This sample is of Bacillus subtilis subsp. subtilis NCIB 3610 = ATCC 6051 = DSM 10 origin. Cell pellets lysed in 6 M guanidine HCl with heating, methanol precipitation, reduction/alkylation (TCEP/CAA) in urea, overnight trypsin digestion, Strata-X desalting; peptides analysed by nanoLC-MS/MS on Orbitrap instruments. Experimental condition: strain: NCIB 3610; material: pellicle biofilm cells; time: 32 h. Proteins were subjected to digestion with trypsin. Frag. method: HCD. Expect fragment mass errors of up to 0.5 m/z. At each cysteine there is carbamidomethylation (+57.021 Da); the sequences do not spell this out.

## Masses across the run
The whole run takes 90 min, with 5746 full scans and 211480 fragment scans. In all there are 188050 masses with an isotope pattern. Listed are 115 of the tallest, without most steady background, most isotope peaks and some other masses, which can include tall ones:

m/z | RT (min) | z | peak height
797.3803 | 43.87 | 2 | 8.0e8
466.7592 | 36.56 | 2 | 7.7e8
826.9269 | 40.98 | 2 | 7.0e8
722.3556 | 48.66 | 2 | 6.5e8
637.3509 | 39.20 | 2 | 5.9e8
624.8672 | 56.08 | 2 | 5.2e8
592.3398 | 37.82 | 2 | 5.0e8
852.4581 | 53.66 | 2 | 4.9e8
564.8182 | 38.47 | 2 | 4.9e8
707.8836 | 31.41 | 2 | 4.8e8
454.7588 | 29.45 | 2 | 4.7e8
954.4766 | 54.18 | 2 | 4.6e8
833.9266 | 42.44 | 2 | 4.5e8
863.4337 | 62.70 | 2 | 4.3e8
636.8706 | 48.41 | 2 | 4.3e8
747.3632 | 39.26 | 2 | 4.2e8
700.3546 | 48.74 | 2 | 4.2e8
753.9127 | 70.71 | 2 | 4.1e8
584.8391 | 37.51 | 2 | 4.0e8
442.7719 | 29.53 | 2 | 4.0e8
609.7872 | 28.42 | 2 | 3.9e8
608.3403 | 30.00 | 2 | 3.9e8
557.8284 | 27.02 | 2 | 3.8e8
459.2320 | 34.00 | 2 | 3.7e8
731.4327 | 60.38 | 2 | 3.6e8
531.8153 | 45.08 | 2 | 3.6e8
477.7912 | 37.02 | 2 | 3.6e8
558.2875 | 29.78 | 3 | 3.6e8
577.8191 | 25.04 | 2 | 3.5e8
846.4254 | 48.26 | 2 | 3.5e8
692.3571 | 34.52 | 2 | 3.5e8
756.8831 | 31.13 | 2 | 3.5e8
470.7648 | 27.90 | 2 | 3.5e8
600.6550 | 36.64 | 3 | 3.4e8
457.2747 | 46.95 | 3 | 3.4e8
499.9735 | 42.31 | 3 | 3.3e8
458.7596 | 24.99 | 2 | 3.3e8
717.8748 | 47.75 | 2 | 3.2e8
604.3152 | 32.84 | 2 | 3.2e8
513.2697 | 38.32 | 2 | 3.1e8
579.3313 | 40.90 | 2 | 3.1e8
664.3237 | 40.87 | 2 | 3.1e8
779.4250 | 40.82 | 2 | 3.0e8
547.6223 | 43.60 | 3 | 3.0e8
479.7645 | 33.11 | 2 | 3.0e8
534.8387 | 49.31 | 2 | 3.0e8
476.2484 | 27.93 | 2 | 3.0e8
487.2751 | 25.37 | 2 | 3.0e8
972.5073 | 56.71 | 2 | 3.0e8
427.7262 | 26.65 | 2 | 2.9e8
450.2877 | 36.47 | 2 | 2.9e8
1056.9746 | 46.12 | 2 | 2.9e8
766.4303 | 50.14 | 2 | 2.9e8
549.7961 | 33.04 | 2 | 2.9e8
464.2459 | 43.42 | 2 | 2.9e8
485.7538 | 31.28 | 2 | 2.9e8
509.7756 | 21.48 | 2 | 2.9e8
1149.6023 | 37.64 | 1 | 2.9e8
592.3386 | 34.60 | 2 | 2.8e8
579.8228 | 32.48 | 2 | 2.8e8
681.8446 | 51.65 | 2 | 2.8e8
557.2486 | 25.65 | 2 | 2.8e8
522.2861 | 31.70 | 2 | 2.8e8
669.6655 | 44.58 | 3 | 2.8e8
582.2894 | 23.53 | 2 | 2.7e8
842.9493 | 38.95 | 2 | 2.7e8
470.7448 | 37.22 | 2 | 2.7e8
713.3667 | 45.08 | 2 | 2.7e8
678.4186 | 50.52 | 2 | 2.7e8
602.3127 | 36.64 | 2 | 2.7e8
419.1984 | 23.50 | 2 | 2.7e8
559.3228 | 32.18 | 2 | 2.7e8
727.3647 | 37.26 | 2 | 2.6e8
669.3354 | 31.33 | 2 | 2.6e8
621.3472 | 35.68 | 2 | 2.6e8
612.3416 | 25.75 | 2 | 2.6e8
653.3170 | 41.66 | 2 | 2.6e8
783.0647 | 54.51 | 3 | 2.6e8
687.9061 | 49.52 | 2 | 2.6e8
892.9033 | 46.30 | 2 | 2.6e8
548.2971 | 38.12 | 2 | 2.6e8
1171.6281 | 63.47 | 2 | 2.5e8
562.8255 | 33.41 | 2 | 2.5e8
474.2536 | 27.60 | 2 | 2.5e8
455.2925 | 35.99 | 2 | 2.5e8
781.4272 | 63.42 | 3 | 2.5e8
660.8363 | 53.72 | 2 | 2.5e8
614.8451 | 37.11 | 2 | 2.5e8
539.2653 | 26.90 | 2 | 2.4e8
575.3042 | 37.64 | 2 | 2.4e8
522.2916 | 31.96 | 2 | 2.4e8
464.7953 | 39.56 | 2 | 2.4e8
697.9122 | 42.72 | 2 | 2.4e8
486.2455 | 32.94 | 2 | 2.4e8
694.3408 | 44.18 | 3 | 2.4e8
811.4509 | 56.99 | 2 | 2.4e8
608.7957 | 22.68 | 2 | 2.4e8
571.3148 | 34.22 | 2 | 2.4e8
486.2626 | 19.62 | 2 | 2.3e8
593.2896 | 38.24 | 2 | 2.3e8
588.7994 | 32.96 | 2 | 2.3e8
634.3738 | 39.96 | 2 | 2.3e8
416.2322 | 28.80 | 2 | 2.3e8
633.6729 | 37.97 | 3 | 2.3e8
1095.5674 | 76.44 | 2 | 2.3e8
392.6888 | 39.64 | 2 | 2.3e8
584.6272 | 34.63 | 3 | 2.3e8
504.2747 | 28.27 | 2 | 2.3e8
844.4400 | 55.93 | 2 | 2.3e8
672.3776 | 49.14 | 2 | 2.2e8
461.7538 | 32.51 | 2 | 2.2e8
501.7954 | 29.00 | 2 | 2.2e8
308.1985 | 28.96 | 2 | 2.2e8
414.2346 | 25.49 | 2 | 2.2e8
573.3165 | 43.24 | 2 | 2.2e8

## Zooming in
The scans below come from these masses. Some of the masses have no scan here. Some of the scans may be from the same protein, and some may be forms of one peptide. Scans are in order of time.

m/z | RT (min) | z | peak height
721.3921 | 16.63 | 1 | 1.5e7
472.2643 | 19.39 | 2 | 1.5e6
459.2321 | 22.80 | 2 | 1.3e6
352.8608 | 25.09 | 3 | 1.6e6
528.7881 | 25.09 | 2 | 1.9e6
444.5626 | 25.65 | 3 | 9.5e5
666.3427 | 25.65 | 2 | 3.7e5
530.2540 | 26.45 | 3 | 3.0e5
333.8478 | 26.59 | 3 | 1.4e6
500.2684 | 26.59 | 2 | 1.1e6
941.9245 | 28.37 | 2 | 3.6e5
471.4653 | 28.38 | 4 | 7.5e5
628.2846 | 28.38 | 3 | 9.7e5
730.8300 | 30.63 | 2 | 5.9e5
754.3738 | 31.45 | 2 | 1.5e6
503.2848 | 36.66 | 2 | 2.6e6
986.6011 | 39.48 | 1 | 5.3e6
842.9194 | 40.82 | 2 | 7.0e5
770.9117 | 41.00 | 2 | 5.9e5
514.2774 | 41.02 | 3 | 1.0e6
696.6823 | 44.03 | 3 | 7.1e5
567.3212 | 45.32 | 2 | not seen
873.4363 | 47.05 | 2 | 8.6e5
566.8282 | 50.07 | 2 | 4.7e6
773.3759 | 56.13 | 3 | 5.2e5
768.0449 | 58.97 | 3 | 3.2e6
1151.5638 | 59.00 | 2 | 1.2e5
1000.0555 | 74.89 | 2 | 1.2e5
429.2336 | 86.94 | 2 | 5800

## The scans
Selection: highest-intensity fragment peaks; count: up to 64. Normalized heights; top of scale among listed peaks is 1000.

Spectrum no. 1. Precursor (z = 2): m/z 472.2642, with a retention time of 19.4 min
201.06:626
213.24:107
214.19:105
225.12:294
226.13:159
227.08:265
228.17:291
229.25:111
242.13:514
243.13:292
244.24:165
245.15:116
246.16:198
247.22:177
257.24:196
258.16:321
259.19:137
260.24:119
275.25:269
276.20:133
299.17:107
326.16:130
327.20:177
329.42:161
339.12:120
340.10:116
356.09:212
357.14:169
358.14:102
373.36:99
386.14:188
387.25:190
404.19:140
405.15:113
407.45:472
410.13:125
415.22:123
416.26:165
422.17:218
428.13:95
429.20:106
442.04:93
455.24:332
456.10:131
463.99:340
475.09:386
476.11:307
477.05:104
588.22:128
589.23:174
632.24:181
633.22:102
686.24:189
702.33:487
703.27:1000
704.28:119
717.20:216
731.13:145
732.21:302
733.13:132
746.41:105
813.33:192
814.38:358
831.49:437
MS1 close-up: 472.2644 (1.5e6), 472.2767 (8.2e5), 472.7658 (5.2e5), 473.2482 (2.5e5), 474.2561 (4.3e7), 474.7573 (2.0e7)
Interpretation: IQNIAEQK
Confidence: 0.90
Source protein: Sporulation kinase A (kinA, P16497)
Fragment annotation:
  275.25 y2
  404.19 y3
  475.09 y4
  588.22 y5
  702.33 y6
  242.13 b2
  356.09 b3
  386.14 y3-18
  225.12 b2-17
  339.12 b3-17

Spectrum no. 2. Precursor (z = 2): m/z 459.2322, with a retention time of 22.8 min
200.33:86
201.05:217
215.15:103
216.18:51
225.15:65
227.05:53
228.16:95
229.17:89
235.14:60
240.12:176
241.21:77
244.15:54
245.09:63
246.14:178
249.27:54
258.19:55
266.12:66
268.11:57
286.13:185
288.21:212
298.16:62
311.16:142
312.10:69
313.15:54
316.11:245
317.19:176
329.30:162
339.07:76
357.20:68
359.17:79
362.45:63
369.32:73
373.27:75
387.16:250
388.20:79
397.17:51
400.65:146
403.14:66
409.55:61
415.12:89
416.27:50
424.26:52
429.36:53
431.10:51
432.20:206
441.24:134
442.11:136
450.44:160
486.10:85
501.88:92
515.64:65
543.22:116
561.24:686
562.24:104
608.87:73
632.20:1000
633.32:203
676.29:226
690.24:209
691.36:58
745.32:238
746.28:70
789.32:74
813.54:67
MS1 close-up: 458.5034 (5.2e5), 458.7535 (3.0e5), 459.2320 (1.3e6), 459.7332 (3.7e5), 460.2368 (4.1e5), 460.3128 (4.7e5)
Interpretation: GDLAEDAVK
Confidence: 0.99
Source protein: Probable ribosomal RNA small subunit methyltransferase B (rsmB, P94464)
Fragment annotation:
  246.14 y2
  317.19 y3
  432.20 y4
  561.24 y5
  632.20 y6
  745.32 y7
  286.13 b3
  357.20 b4
  486.10 b5
  228.16 y2-18
  543.22 y5-18
  268.11 b3-18
  339.07 b4-18
  258.19 a3
  450.44 precursor-18(2+)
  562.24 y5 13C
  633.32 y6 13C
  746.28 y7 13C

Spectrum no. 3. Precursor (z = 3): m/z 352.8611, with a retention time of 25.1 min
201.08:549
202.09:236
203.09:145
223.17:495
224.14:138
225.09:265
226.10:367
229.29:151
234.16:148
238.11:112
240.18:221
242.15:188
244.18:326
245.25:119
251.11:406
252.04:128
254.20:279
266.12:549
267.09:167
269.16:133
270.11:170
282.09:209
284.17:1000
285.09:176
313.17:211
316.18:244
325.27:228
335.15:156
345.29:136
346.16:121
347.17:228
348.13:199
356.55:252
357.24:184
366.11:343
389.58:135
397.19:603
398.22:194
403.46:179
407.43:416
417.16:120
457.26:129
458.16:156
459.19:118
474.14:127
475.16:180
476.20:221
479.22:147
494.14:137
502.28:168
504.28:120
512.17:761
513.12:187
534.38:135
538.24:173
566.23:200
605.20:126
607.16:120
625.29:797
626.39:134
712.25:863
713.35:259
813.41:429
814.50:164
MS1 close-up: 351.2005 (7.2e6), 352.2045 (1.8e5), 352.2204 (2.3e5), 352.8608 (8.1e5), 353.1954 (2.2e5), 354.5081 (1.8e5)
Interpretation: GSVTSLDLHK
Confidence: 0.99
Source protein: Probable ribosomal RNA small subunit methyltransferase B (rsmB, P94464)
Fragment annotation:
  284.17 y2
  397.19 y3
  512.17 y4
  625.29 y5
  313.17 y5(2+)
  712.25 y6
  356.55 y6(2+)
  813.41 y7
  407.43 y7(2+)
  244.18 b3
  266.12 y2-18
  226.10 b3-18
  398.22 y3 13C
  513.12 y4 13C
  626.39 y5 13C
  713.35 y6 13C
  814.50 y7 13C

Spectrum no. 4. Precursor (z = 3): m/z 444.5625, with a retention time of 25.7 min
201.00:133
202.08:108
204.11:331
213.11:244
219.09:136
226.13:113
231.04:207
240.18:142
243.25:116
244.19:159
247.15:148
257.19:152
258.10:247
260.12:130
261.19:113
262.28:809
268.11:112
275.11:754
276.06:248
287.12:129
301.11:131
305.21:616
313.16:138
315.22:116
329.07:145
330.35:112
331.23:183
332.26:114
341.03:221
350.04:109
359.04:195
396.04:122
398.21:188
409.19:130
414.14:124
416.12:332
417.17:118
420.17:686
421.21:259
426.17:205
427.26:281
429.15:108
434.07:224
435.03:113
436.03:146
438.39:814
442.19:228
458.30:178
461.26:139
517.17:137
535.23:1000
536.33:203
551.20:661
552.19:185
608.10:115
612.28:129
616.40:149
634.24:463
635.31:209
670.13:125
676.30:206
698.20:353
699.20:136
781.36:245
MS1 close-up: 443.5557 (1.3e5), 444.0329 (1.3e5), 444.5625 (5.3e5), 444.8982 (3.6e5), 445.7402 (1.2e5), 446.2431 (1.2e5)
Interpretation: HHYIFVTETGK
Confidence: 0.99
Source protein: Putative HTH-type DNA-binding domain-containing acetyltransferase YbfA (ybfA, O31443)
Fragment annotation:
  204.11 y2
  305.21 y3
  535.23 y5
  268.11 y5(2+)
  634.24 y6
  781.36 y7
  275.11 b2
  551.20 b4
  698.20 b5
  287.12 y3-18
  420.17 b3-18
  421.21 b3-18 13C
  536.33 y5 13C
  552.19 b4 13C
  635.31 y6 13C
  699.20 b5 13C

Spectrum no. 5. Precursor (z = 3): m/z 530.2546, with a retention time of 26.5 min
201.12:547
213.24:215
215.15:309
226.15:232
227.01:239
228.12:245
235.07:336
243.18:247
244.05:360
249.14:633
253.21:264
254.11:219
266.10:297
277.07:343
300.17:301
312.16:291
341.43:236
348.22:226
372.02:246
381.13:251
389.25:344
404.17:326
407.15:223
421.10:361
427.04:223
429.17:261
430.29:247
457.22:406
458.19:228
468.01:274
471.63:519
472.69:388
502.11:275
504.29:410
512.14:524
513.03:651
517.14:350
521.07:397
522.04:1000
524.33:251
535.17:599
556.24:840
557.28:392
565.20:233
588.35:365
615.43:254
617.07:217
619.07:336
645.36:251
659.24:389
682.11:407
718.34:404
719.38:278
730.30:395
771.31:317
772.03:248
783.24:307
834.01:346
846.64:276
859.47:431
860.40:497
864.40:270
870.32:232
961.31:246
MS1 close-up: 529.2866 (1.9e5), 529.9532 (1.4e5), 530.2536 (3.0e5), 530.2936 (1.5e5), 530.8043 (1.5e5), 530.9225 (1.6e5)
Interpretation: KGGTLVYSTCTMDR
Confidence: 0.99
Source protein: Probable ribosomal RNA small subunit methyltransferase B (rsmB, P94464)
Fragment annotation:
  421.10 y3
  522.04 y4
  682.11 y5
  783.24 y6
  870.32 y7
  517.14 y8(2+)
  243.18 b3
  457.22 b5
  556.24 b6
  404.17 b8(2+)
  215.15 a3
  429.17 a5
  524.33 precursor-18(3+)
  557.28 b6 13C

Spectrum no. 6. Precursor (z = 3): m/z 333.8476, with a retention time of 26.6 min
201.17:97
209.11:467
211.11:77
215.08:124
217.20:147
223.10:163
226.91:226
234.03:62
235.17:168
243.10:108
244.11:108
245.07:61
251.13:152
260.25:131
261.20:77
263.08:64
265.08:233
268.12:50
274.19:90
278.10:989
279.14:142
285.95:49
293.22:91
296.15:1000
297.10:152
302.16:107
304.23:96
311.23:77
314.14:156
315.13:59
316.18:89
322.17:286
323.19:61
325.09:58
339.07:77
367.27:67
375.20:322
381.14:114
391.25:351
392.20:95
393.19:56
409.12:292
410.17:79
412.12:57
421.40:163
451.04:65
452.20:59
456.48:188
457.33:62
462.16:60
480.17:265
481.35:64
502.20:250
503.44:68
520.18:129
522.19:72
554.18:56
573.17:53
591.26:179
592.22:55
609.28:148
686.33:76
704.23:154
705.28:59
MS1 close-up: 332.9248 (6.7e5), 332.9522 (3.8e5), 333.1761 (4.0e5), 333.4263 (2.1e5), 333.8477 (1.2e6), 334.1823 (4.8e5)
Interpretation: SAHIAELMK
Confidence: 0.99
Source protein: Probable ribosomal RNA small subunit methyltransferase B (rsmB, P94464)
Fragment annotation:
  278.10 y2
  391.25 y3
  520.18 y4
  591.26 y5
  421.40 y7(2+)
  409.12 b4
  480.17 b5
  609.28 b6
  268.12 a3
  296.15 b3 or y5(2+)
  704.23 y6 or b7-18
  392.20 y3 13C
  410.17 b4 13C
  481.35 b5 13C
  592.22 y5 13C

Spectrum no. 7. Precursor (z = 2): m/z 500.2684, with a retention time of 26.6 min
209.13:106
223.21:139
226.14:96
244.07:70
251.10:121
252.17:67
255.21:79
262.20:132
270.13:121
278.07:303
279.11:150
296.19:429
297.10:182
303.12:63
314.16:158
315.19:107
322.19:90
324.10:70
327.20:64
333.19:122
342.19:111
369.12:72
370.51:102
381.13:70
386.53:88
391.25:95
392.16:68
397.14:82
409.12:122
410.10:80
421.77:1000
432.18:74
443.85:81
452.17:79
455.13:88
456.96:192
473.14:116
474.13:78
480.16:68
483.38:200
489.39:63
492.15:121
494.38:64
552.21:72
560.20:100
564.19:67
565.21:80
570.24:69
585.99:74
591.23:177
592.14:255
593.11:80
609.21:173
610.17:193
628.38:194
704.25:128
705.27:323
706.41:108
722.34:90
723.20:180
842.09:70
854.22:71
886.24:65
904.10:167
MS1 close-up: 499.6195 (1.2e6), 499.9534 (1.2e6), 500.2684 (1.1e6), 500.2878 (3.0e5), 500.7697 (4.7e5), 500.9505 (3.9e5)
Same neutral mass as scan 6, in a different charge state and at about the same time. The peaks in common include scan 6's b4, b5, b6, y2 and y3.
Interpretation: SAHIAELMK
Confidence: 0.99
Source protein: Probable ribosomal RNA small subunit methyltransferase B (rsmB, P94464)
Fragment annotation:
  278.07 y2
  391.25 y3
  409.12 b4
  480.16 b5
  609.21 b6
  722.34 b7
  381.13 a4
  452.17 a5
  296.19 y5(2+) or b3
  591.23 y5 or b6-18
  704.25 y6 or b7-18

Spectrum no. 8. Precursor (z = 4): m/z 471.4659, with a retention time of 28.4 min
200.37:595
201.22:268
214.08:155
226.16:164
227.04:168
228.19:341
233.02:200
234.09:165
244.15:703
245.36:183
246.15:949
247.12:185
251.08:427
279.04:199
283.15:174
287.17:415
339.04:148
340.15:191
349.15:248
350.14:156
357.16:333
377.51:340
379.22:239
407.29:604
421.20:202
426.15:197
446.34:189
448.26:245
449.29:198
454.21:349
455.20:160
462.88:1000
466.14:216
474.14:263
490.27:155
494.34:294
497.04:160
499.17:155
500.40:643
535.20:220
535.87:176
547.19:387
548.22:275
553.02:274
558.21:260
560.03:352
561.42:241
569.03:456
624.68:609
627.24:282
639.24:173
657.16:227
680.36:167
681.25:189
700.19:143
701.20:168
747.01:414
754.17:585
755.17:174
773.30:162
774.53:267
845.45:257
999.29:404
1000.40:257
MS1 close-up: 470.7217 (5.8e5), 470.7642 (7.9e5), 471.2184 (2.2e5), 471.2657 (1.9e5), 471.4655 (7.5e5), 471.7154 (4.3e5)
Interpretation: NIYDQLHPCDHEDVK
Confidence: 0.90
Source protein: Sporulation kinase A (kinA, P16497)
Fragment annotation:
  246.15 y2
  490.27 y4
  627.24 y5
  999.29 y8
  500.40 y8(2+)
  569.03 y9(2+)
  747.01 y12(2+)
  228.19 b2 or y2-18
  1000.40 y8 13C

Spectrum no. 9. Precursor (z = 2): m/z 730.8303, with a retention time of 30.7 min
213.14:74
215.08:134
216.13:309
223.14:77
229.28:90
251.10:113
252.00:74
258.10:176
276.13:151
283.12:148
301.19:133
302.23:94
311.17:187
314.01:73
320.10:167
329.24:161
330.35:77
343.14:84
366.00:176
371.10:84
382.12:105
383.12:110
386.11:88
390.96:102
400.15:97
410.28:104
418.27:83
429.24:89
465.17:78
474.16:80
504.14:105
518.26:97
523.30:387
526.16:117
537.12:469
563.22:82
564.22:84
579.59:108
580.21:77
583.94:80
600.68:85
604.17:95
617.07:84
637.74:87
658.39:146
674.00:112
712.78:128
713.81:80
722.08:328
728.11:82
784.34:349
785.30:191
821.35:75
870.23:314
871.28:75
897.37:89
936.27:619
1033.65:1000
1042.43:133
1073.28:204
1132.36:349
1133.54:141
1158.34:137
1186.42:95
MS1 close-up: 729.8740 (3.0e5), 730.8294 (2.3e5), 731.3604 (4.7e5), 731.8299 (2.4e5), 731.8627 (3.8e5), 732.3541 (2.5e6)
Interpretation: GGTLVYSTCTMDR
Confidence: 0.65
Other candidates: none of these (prob. 0.35)
Source protein: Probable ribosomal RNA small subunit methyltransferase B (rsmB, P94464), if the peptide is right
Fragment annotation:
  870.23 y7
  1033.65 y8
  1132.36 y9
  674.00 y11(2+)
  216.13 b3
  329.24 b4
  311.17 b4-18
  410.28 b5-18
  301.19 a4
  400.15 a5
  722.08 precursor-18(2+)
  871.28 y7 13C
  1133.54 y9 13C

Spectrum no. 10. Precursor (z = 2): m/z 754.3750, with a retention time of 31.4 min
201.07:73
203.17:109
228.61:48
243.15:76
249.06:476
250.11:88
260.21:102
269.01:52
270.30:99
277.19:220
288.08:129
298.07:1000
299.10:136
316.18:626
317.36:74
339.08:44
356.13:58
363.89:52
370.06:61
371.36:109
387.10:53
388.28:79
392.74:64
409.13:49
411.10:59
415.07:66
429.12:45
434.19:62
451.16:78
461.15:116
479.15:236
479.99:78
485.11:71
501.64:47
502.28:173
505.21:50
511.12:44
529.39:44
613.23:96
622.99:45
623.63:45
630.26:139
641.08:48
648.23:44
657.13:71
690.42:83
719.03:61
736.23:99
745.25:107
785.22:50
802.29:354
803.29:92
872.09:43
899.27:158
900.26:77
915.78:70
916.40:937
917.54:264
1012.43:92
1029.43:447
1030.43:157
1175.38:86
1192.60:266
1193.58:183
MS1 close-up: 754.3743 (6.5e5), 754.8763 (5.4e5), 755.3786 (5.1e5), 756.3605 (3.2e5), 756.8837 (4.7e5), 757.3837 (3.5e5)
Interpretation: DSIYINGDQNQLK
Confidence: 0.99
Source protein: Sporulation kinase A (kinA, P16497)
Fragment annotation:
  260.21 y2
  388.28 y3
  502.28 y4
  630.26 y5
  802.29 y7
  916.40 y8
  1029.43 y9
  1192.60 y10
  203.17 b2
  316.18 b3
  479.15 b4
  243.15 y2-17
  613.23 y5-17
  1012.43 y9-17
  298.07 b3-18
  461.15 b4-18
  288.08 a3
  451.16 a4
  479.99 b4 13C
  803.29 y7 13C
  917.54 y8 13C
  1030.43 y9 13C
  1193.58 y10 13C

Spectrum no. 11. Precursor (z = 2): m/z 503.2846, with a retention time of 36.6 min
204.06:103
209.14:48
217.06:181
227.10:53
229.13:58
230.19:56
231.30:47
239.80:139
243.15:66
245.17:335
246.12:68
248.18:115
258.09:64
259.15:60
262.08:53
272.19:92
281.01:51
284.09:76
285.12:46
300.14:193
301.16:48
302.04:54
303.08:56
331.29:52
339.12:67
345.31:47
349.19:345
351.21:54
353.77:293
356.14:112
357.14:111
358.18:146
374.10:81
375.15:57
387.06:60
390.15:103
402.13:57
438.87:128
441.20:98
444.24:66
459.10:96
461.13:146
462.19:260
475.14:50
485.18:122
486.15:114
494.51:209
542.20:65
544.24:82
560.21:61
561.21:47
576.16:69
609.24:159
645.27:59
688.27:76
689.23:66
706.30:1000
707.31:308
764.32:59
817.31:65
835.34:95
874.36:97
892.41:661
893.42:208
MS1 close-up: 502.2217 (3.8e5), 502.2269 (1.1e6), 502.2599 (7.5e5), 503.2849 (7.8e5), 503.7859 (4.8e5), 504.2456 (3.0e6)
Interpretation: IGEPFLTTK
Confidence: 0.99
Source protein: Sporulation kinase A (kinA, P16497)
Fragment annotation:
  248.18 y2
  349.19 y3
  462.19 y4
  609.24 y5
  706.30 y6
  353.77 y6(2+)
  835.34 y7
  892.41 y8
  300.14 b3
  544.24 b5
  444.24 y4-18
  688.27 y6-18
  817.31 y7-18
  874.36 y8-18
  272.19 a3
  494.51 precursor-18(2+)
  707.31 y6 13C
  893.42 y8 13C

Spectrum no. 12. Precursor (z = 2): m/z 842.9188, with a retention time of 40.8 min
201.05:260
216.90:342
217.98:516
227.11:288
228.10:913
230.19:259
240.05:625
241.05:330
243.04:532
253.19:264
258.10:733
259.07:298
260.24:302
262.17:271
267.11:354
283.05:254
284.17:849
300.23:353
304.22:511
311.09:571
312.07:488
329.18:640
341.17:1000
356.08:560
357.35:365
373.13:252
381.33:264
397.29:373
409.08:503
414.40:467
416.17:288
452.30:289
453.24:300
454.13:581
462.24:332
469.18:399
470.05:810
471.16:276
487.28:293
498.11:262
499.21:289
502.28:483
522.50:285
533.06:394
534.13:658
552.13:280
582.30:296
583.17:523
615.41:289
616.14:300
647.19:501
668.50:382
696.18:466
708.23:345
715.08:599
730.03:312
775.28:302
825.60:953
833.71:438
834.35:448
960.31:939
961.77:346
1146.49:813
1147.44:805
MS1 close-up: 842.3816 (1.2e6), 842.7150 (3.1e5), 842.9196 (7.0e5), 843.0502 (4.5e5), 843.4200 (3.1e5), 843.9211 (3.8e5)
Interpretation: QEAPLWGQQLTEER
Confidence: 0.99
Source protein: Putative HTH-type DNA-binding domain-containing acetyltransferase YbfA (ybfA, O31443)
Fragment annotation:
  304.22 y2
  534.13 y4
  647.19 y5
  775.28 y6
  452.30 y7(2+)
  960.31 y8
  1146.49 y9
  258.10 b2
  329.18 b3
  416.17 y3-17
  240.05 b2-18
  311.09 b3-18
  409.08 b4-17
  708.23 b6-17
  230.19 a2
  833.71 precursor-18(2+)

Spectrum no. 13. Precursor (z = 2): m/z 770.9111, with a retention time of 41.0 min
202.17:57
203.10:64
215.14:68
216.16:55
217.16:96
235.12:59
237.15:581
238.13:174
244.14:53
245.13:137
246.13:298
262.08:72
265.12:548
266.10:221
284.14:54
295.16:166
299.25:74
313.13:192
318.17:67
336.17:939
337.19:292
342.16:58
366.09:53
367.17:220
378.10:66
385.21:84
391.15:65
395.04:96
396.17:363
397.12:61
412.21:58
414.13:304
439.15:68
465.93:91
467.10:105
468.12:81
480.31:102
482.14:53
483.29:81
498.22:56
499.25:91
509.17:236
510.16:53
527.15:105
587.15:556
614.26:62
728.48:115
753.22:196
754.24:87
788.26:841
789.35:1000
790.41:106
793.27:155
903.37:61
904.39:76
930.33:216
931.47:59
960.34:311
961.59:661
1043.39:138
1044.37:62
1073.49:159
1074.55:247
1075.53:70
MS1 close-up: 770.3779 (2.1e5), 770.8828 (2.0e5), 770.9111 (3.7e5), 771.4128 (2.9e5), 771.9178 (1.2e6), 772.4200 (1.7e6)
Interpretation: LGLTIIHAETMDAR
Confidence: 0.90
Source protein: Probable ribosomal RNA small subunit methyltransferase B (rsmB, P94464)
Fragment annotation:
  246.13 y2
  793.27 y7
  930.33 y8
  1043.39 y9
  284.14 b3
  385.21 b4
  498.22 b5
  367.17 b4-18
  480.31 b5-18
  465.93 y8(2+) or b9-18(2+)
  931.47 y8 13C
  1044.37 y9 13C

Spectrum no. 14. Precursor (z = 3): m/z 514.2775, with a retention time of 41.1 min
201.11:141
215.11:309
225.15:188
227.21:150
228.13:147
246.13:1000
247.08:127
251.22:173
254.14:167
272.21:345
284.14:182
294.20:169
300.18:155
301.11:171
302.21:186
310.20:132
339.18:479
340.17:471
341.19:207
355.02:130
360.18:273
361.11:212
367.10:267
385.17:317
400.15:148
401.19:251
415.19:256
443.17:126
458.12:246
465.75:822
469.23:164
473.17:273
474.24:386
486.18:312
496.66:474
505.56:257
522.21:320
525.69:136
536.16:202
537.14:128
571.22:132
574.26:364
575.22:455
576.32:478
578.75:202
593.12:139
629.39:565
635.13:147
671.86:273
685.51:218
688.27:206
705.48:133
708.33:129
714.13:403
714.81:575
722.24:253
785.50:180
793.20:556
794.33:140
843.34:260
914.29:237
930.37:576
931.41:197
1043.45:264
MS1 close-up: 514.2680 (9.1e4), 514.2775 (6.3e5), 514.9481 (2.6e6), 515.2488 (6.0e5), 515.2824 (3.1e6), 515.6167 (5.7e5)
The same neutral mass as scan 13, in a different charge state and at about the same time. Shared peaks include that scan's b3, b4, y2, y7, y8 and y9.
Interpretation: LGLTIIHAETMDAR
Confidence: 0.99
Source protein: Probable ribosomal RNA small subunit methyltransferase B (rsmB, P94464)
Fragment annotation:
  246.13 y2
  361.11 y3
  593.12 y5
  722.24 y6
  793.20 y7
  930.37 y8
  465.75 y8(2+)
  1043.45 y9
  522.21 y9(2+)
  578.75 y10(2+)
  629.39 y11(2+)
  714.81 y13(2+)
  284.14 b3
  385.17 b4
  401.19 b8-18(2+)
  794.33 y7 13C
  931.41 y8 13C

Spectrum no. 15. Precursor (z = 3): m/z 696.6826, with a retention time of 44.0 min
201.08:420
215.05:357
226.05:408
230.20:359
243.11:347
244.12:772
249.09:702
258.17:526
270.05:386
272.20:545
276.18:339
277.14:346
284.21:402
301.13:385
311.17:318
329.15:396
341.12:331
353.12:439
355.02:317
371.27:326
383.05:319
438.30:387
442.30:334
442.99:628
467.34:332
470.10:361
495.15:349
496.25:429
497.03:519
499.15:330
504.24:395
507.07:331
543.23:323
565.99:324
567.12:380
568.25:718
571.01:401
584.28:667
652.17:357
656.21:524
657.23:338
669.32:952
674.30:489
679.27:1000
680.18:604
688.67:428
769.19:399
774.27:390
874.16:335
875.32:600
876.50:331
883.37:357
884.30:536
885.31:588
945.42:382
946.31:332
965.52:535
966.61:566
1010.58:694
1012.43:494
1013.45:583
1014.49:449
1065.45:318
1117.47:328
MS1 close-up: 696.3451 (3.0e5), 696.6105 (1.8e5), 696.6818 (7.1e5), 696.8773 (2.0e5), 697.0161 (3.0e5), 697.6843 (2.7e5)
Interpretation: ADRAELLDQMAAEGIEVEK
Confidence: 0.99
Source protein: Probable ribosomal RNA small subunit methyltransferase B (rsmB, P94464)
Fragment annotation:
  276.18 y2
  504.24 y4
  674.30 y6
  945.42 y9
  543.23 b5
  272.20 b5(2+)
  656.21 b6
  884.30 b8
  1012.43 b9
  507.07 b9(2+)

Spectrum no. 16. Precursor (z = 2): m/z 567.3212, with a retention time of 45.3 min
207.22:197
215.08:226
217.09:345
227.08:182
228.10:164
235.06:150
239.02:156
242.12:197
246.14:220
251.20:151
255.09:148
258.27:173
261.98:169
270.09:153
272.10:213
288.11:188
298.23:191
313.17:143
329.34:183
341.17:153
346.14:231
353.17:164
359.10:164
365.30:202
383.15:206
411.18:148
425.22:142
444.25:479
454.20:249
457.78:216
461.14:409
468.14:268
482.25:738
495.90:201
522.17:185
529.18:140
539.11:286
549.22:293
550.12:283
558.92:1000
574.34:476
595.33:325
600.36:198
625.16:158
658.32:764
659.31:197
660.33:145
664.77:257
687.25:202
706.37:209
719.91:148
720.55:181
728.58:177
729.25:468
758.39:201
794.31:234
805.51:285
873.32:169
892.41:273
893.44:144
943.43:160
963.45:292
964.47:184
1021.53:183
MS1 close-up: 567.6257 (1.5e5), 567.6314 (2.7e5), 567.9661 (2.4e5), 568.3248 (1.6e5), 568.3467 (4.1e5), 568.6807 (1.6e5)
Interpretation: GIASFVN(deam)GVLR
Confidence: 0.99
Source protein: Probable ribosomal RNA small subunit methyltransferase B (rsmB, P94464)
Fragment annotation:
  288.11 y2
  444.25 y4
  658.32 y6
  805.51 y7
  892.41 y8
  963.45 y9
  482.25 y9(2+)
  242.12 b3
  270.09 y2-18
  729.25 b8-18
  659.31 y6 13C
  893.44 y8 13C
  964.47 y9 13C

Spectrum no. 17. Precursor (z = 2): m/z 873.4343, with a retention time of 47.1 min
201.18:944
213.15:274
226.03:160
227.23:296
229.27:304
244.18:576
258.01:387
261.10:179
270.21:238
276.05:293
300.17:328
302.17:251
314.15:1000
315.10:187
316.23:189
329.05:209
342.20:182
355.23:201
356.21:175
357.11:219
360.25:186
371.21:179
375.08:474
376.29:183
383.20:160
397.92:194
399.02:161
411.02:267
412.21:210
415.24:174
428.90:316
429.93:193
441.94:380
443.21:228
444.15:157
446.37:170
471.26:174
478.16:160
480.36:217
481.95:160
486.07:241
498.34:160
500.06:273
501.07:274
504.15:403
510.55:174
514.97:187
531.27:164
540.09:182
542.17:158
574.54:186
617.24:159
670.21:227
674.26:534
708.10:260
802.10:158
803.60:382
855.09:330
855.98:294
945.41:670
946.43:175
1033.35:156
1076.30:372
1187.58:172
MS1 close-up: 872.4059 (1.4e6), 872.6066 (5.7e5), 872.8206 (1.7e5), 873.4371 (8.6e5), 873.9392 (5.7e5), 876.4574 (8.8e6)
Relative to scan 15, this peptide measures about 342.17 Da lighter. Shared peaks include scan 15's y2, y4, y6 and y9. Moved by the same mass: that scan's b5 to 201.18 (b2 here), b6 to 314.15 (b3 here), b8 to 542.17 (b5 here), b9 to 670.21 (b6 here).
Interpretation: AELLDQMAAEGIEVEK
Confidence: 0.99
Source protein: Probable ribosomal RNA small subunit methyltransferase B (rsmB, P94464)
Fragment annotation:
  276.05 y2
  375.08 y3
  504.15 y4
  617.24 y5
  674.26 y6
  945.41 y9
  1076.30 y10
  201.18 b2
  314.15 b3
  542.17 b5
  670.21 b6
  258.01 y2-18
  357.11 y3-18
  946.43 y9 13C

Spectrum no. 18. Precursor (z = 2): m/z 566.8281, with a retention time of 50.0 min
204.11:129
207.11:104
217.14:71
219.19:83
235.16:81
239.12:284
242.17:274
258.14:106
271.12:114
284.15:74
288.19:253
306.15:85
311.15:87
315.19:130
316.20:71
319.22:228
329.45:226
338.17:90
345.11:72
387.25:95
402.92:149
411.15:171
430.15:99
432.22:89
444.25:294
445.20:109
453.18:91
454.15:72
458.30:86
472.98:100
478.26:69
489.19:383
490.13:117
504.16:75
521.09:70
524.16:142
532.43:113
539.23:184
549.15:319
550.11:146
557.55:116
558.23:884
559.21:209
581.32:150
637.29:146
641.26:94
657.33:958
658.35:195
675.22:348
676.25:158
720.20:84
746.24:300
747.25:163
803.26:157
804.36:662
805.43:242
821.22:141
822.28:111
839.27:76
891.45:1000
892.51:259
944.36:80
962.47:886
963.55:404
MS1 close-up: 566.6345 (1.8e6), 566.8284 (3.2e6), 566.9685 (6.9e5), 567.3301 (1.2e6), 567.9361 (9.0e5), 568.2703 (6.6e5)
Relative to scan 16, this peptide measures about 0.99 Da lighter. Recurring here: that scan's b3, y2 and y4.
Interpretation: GIASFVNGVLR
Confidence: 0.99
Source protein: Probable ribosomal RNA small subunit methyltransferase B (rsmB, P94464)
Fragment annotation:
  288.19 y2
  387.25 y3
  444.25 y4
  558.23 y5
  657.33 y6
  804.36 y7
  402.92 y7(2+)
  891.45 y8
  962.47 y9
  242.17 b3
  746.24 b8
  271.12 y2-17
  944.36 y9-18
  311.15 b4-18
  445.20 y4 13C
  559.21 y5 13C
  658.35 y6 13C
  747.25 b8 13C
  805.43 y7 13C
  892.51 y8 13C
  963.55 y9 13C

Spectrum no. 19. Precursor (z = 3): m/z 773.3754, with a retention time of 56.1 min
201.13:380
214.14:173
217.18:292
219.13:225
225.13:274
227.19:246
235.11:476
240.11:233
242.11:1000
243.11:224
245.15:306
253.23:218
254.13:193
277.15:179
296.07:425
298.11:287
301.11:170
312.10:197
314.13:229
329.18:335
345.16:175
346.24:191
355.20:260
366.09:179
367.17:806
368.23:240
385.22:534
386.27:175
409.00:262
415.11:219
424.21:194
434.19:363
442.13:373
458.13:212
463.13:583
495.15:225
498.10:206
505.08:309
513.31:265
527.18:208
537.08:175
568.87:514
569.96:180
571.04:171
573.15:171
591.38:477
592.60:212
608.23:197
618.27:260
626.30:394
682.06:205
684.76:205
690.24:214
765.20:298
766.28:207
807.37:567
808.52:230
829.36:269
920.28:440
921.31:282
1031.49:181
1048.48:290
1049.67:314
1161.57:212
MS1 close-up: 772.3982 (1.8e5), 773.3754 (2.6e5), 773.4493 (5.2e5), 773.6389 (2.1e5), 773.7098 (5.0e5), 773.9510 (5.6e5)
Interpretation: LQILPHYFGTDGFFICSM(ox)R
Confidence: 0.90
Source protein: Probable ribosomal RNA small subunit methyltransferase B (rsmB, P94464)
Fragment annotation:
  409.00 y3
  829.36 y6
  415.11 y6(2+)
  242.11 b2
  355.20 b3
  225.13 b2-17
  214.14 a2

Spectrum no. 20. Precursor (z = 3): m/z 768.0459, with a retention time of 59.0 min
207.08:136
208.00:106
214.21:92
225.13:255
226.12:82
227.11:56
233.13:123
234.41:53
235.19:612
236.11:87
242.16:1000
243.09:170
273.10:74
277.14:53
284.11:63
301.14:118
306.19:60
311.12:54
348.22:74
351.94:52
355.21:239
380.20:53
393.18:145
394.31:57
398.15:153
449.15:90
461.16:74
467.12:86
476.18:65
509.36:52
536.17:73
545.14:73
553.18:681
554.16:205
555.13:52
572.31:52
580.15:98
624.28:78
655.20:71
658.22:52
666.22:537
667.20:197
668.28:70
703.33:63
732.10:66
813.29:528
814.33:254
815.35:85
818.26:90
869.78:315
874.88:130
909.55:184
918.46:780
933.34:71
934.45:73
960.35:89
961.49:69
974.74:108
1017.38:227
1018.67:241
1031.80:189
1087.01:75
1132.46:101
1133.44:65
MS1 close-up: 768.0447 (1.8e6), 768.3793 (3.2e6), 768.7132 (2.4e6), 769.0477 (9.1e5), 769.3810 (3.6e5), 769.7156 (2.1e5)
Relative to scan 19, the neutral mass is about 15.99 Da lighter. Shared peaks include scan 19's b2 and b3. Shifted by that mass: that scan's y3 to 393.18, y6 to 813.29.
Interpretation: LQILPHYFGTDGFFICSMR
Confidence: 0.99
Source protein: Probable ribosomal RNA small subunit methyltransferase B (rsmB, P94464)
Fragment annotation:
  306.19 y2
  393.18 y3
  553.18 y4
  277.14 y4(2+)
  666.22 y5
  813.29 y6
  960.35 y7
  1017.38 y8
  509.36 y8(2+)
  1132.46 y9
  869.78 y14(2+)
  580.15 y14(3+)
  974.74 y16(2+)
  242.16 b2
  355.21 b3
  536.17 y4-17
  225.13 b2-17
  214.21 a2
  554.16 y4 13C
  667.20 y5 13C
  814.33 y6 13C
  961.49 y7 13C
  1133.44 y9 13C

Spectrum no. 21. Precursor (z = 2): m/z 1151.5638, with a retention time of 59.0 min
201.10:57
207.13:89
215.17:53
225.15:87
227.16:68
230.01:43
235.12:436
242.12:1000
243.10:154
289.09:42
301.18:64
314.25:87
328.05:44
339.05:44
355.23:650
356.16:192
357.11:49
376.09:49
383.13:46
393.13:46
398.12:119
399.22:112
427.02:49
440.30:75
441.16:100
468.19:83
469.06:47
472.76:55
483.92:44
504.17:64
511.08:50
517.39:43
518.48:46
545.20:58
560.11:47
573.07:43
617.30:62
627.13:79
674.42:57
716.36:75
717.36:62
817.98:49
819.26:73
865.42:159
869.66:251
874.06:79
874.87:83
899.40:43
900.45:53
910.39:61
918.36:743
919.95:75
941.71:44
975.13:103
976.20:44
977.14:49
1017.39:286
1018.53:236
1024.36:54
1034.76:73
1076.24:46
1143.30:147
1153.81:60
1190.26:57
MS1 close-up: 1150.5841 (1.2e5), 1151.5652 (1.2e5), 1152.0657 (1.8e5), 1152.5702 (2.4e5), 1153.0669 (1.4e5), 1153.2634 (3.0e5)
The same neutral mass as scan 20, in a different charge state and at about the same time. Shared peaks include scan 20's b2, b3, y3, y8 and y14(2+).
Interpretation: LQILPHYFGTDGFFICSMR
Confidence: 0.99
Source protein: Probable ribosomal RNA small subunit methyltransferase B (rsmB, P94464)
Fragment annotation:
  393.13 y3
  1017.39 y8
  617.30 y10(2+)
  869.66 y14(2+)
  918.36 y15(2+)
  242.12 b2
  355.23 b3
  468.19 b4
  865.42 b7
  289.09 y2-17
  376.09 y3-17
  225.15 b2-17
  440.30 a4
  674.42 a6
  1143.30 precursor-17(2+)
  356.16 b3 13C
  1018.53 y8 13C

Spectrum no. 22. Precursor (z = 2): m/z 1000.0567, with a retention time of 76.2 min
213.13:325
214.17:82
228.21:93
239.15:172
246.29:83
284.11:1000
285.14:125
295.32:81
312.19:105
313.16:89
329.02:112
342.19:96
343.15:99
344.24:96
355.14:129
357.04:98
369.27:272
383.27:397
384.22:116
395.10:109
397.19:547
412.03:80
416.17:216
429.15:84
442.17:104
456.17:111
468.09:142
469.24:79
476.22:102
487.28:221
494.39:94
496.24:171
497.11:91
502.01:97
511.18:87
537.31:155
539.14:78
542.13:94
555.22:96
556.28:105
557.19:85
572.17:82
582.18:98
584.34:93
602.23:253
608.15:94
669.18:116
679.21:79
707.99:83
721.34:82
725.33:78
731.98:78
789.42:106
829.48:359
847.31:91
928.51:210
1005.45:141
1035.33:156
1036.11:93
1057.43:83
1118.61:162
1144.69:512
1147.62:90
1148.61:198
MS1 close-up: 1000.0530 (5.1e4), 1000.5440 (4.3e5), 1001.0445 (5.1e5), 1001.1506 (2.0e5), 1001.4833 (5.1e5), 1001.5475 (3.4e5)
Interpretation: no confident match

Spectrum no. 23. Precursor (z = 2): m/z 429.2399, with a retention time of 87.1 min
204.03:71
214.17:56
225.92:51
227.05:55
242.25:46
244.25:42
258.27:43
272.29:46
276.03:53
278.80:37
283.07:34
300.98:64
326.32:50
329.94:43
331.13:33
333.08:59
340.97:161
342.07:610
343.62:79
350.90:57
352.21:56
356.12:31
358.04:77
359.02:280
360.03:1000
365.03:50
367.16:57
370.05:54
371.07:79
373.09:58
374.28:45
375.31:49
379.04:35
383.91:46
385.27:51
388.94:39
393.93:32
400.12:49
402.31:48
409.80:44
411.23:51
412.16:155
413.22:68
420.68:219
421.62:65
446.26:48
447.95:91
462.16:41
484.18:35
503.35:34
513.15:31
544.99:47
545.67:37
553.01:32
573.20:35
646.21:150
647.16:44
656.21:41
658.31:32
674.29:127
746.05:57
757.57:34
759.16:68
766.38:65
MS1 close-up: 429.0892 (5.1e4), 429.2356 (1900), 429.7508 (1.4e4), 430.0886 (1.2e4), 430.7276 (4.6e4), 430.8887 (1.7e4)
Interpretation: ENPALSVK
Confidence: 0.50
Other candidates: none of these (prob. 0.50)
Source protein: Tyrosine-type recombinase/integrase (P5658_02615, A0AC61Z3E4), if the peptide is right
Fragment annotation:
  333.08 y3
  446.26 y4
  340.97 b3
  412.16 b4
  225.92 b2-18
  227.05 b2-17

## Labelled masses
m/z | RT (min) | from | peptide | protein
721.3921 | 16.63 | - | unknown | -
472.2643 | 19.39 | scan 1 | IQNIAEQK | kinA
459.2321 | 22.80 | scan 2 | GDLAEDAVK | rsmB
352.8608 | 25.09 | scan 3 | GSVTSLDLHK | rsmB
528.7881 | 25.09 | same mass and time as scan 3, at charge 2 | GSVTSLDLHK | rsmB
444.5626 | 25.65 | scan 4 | HHYIFVTETGK | ybfA
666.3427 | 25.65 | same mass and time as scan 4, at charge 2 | HHYIFVTETGK | ybfA
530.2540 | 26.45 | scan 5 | KGGTLVYSTCTMDR | rsmB
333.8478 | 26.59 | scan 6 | SAHIAELMK | rsmB
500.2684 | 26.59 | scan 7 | SAHIAELMK | rsmB
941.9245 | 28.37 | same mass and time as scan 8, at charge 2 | NIYDQLHPCDHEDVK | kinA
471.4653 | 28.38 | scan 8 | NIYDQLHPCDHEDVK | kinA
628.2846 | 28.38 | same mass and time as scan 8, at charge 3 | NIYDQLHPCDHEDVK | kinA
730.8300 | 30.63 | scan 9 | GGTLVYSTCTMDR (uncertain) | rsmB, if the peptide is right
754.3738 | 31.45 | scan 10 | DSIYINGDQNQLK | kinA
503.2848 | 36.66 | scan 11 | IGEPFLTTK | kinA
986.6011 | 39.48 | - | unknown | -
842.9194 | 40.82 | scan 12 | QEAPLWGQQLTEER | ybfA
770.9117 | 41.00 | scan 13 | LGLTIIHAETMDAR | rsmB
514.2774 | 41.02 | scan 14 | LGLTIIHAETMDAR | rsmB
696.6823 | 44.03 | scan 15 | ADRAELLDQMAAEGIEVEK | rsmB
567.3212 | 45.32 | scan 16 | GIASFVN(deam)GVLR | rsmB
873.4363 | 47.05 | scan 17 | AELLDQMAAEGIEVEK | rsmB
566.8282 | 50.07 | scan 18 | GIASFVNGVLR | rsmB
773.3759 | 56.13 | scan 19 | LQILPHYFGTDGFFICSM(ox)R | rsmB
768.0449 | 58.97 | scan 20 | LQILPHYFGTDGFFICSMR | rsmB
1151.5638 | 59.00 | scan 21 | LQILPHYFGTDGFFICSMR | rsmB
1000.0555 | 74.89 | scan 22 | unknown | -
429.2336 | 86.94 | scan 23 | ENPALSVK (uncertain) | Tyrosine-type recombinase/integrase (A0AC61Z3E4), if the peptide is right

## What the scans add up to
- Scans 1, 8, 10 and 11: 4 peptides of Sporulation kinase A (kinA, P16497). These scans cover residues 311-325, 328-335, 495-507 and 557-565 of its 606 residues.
- Scans 2, 3, 5, 6, 7, 13, 14, 15, 16, 17, 18, 19, 20 and 21: 9 peptides of Probable ribosomal RNA small subunit methyltransferase B (rsmB, P94464). These scans cover residues 114-124, 189-216, 266-274, 277-286, 299-312, 373-386 and 426-444 of its 447 residues. Scan 9 may belong here too.
- Scans 4 and 12: 2 peptides of Putative HTH-type DNA-binding domain-containing acetyltransferase YbfA (ybfA, O31443). These scans cover residues 92-102 and 286-299 of its 305 residues.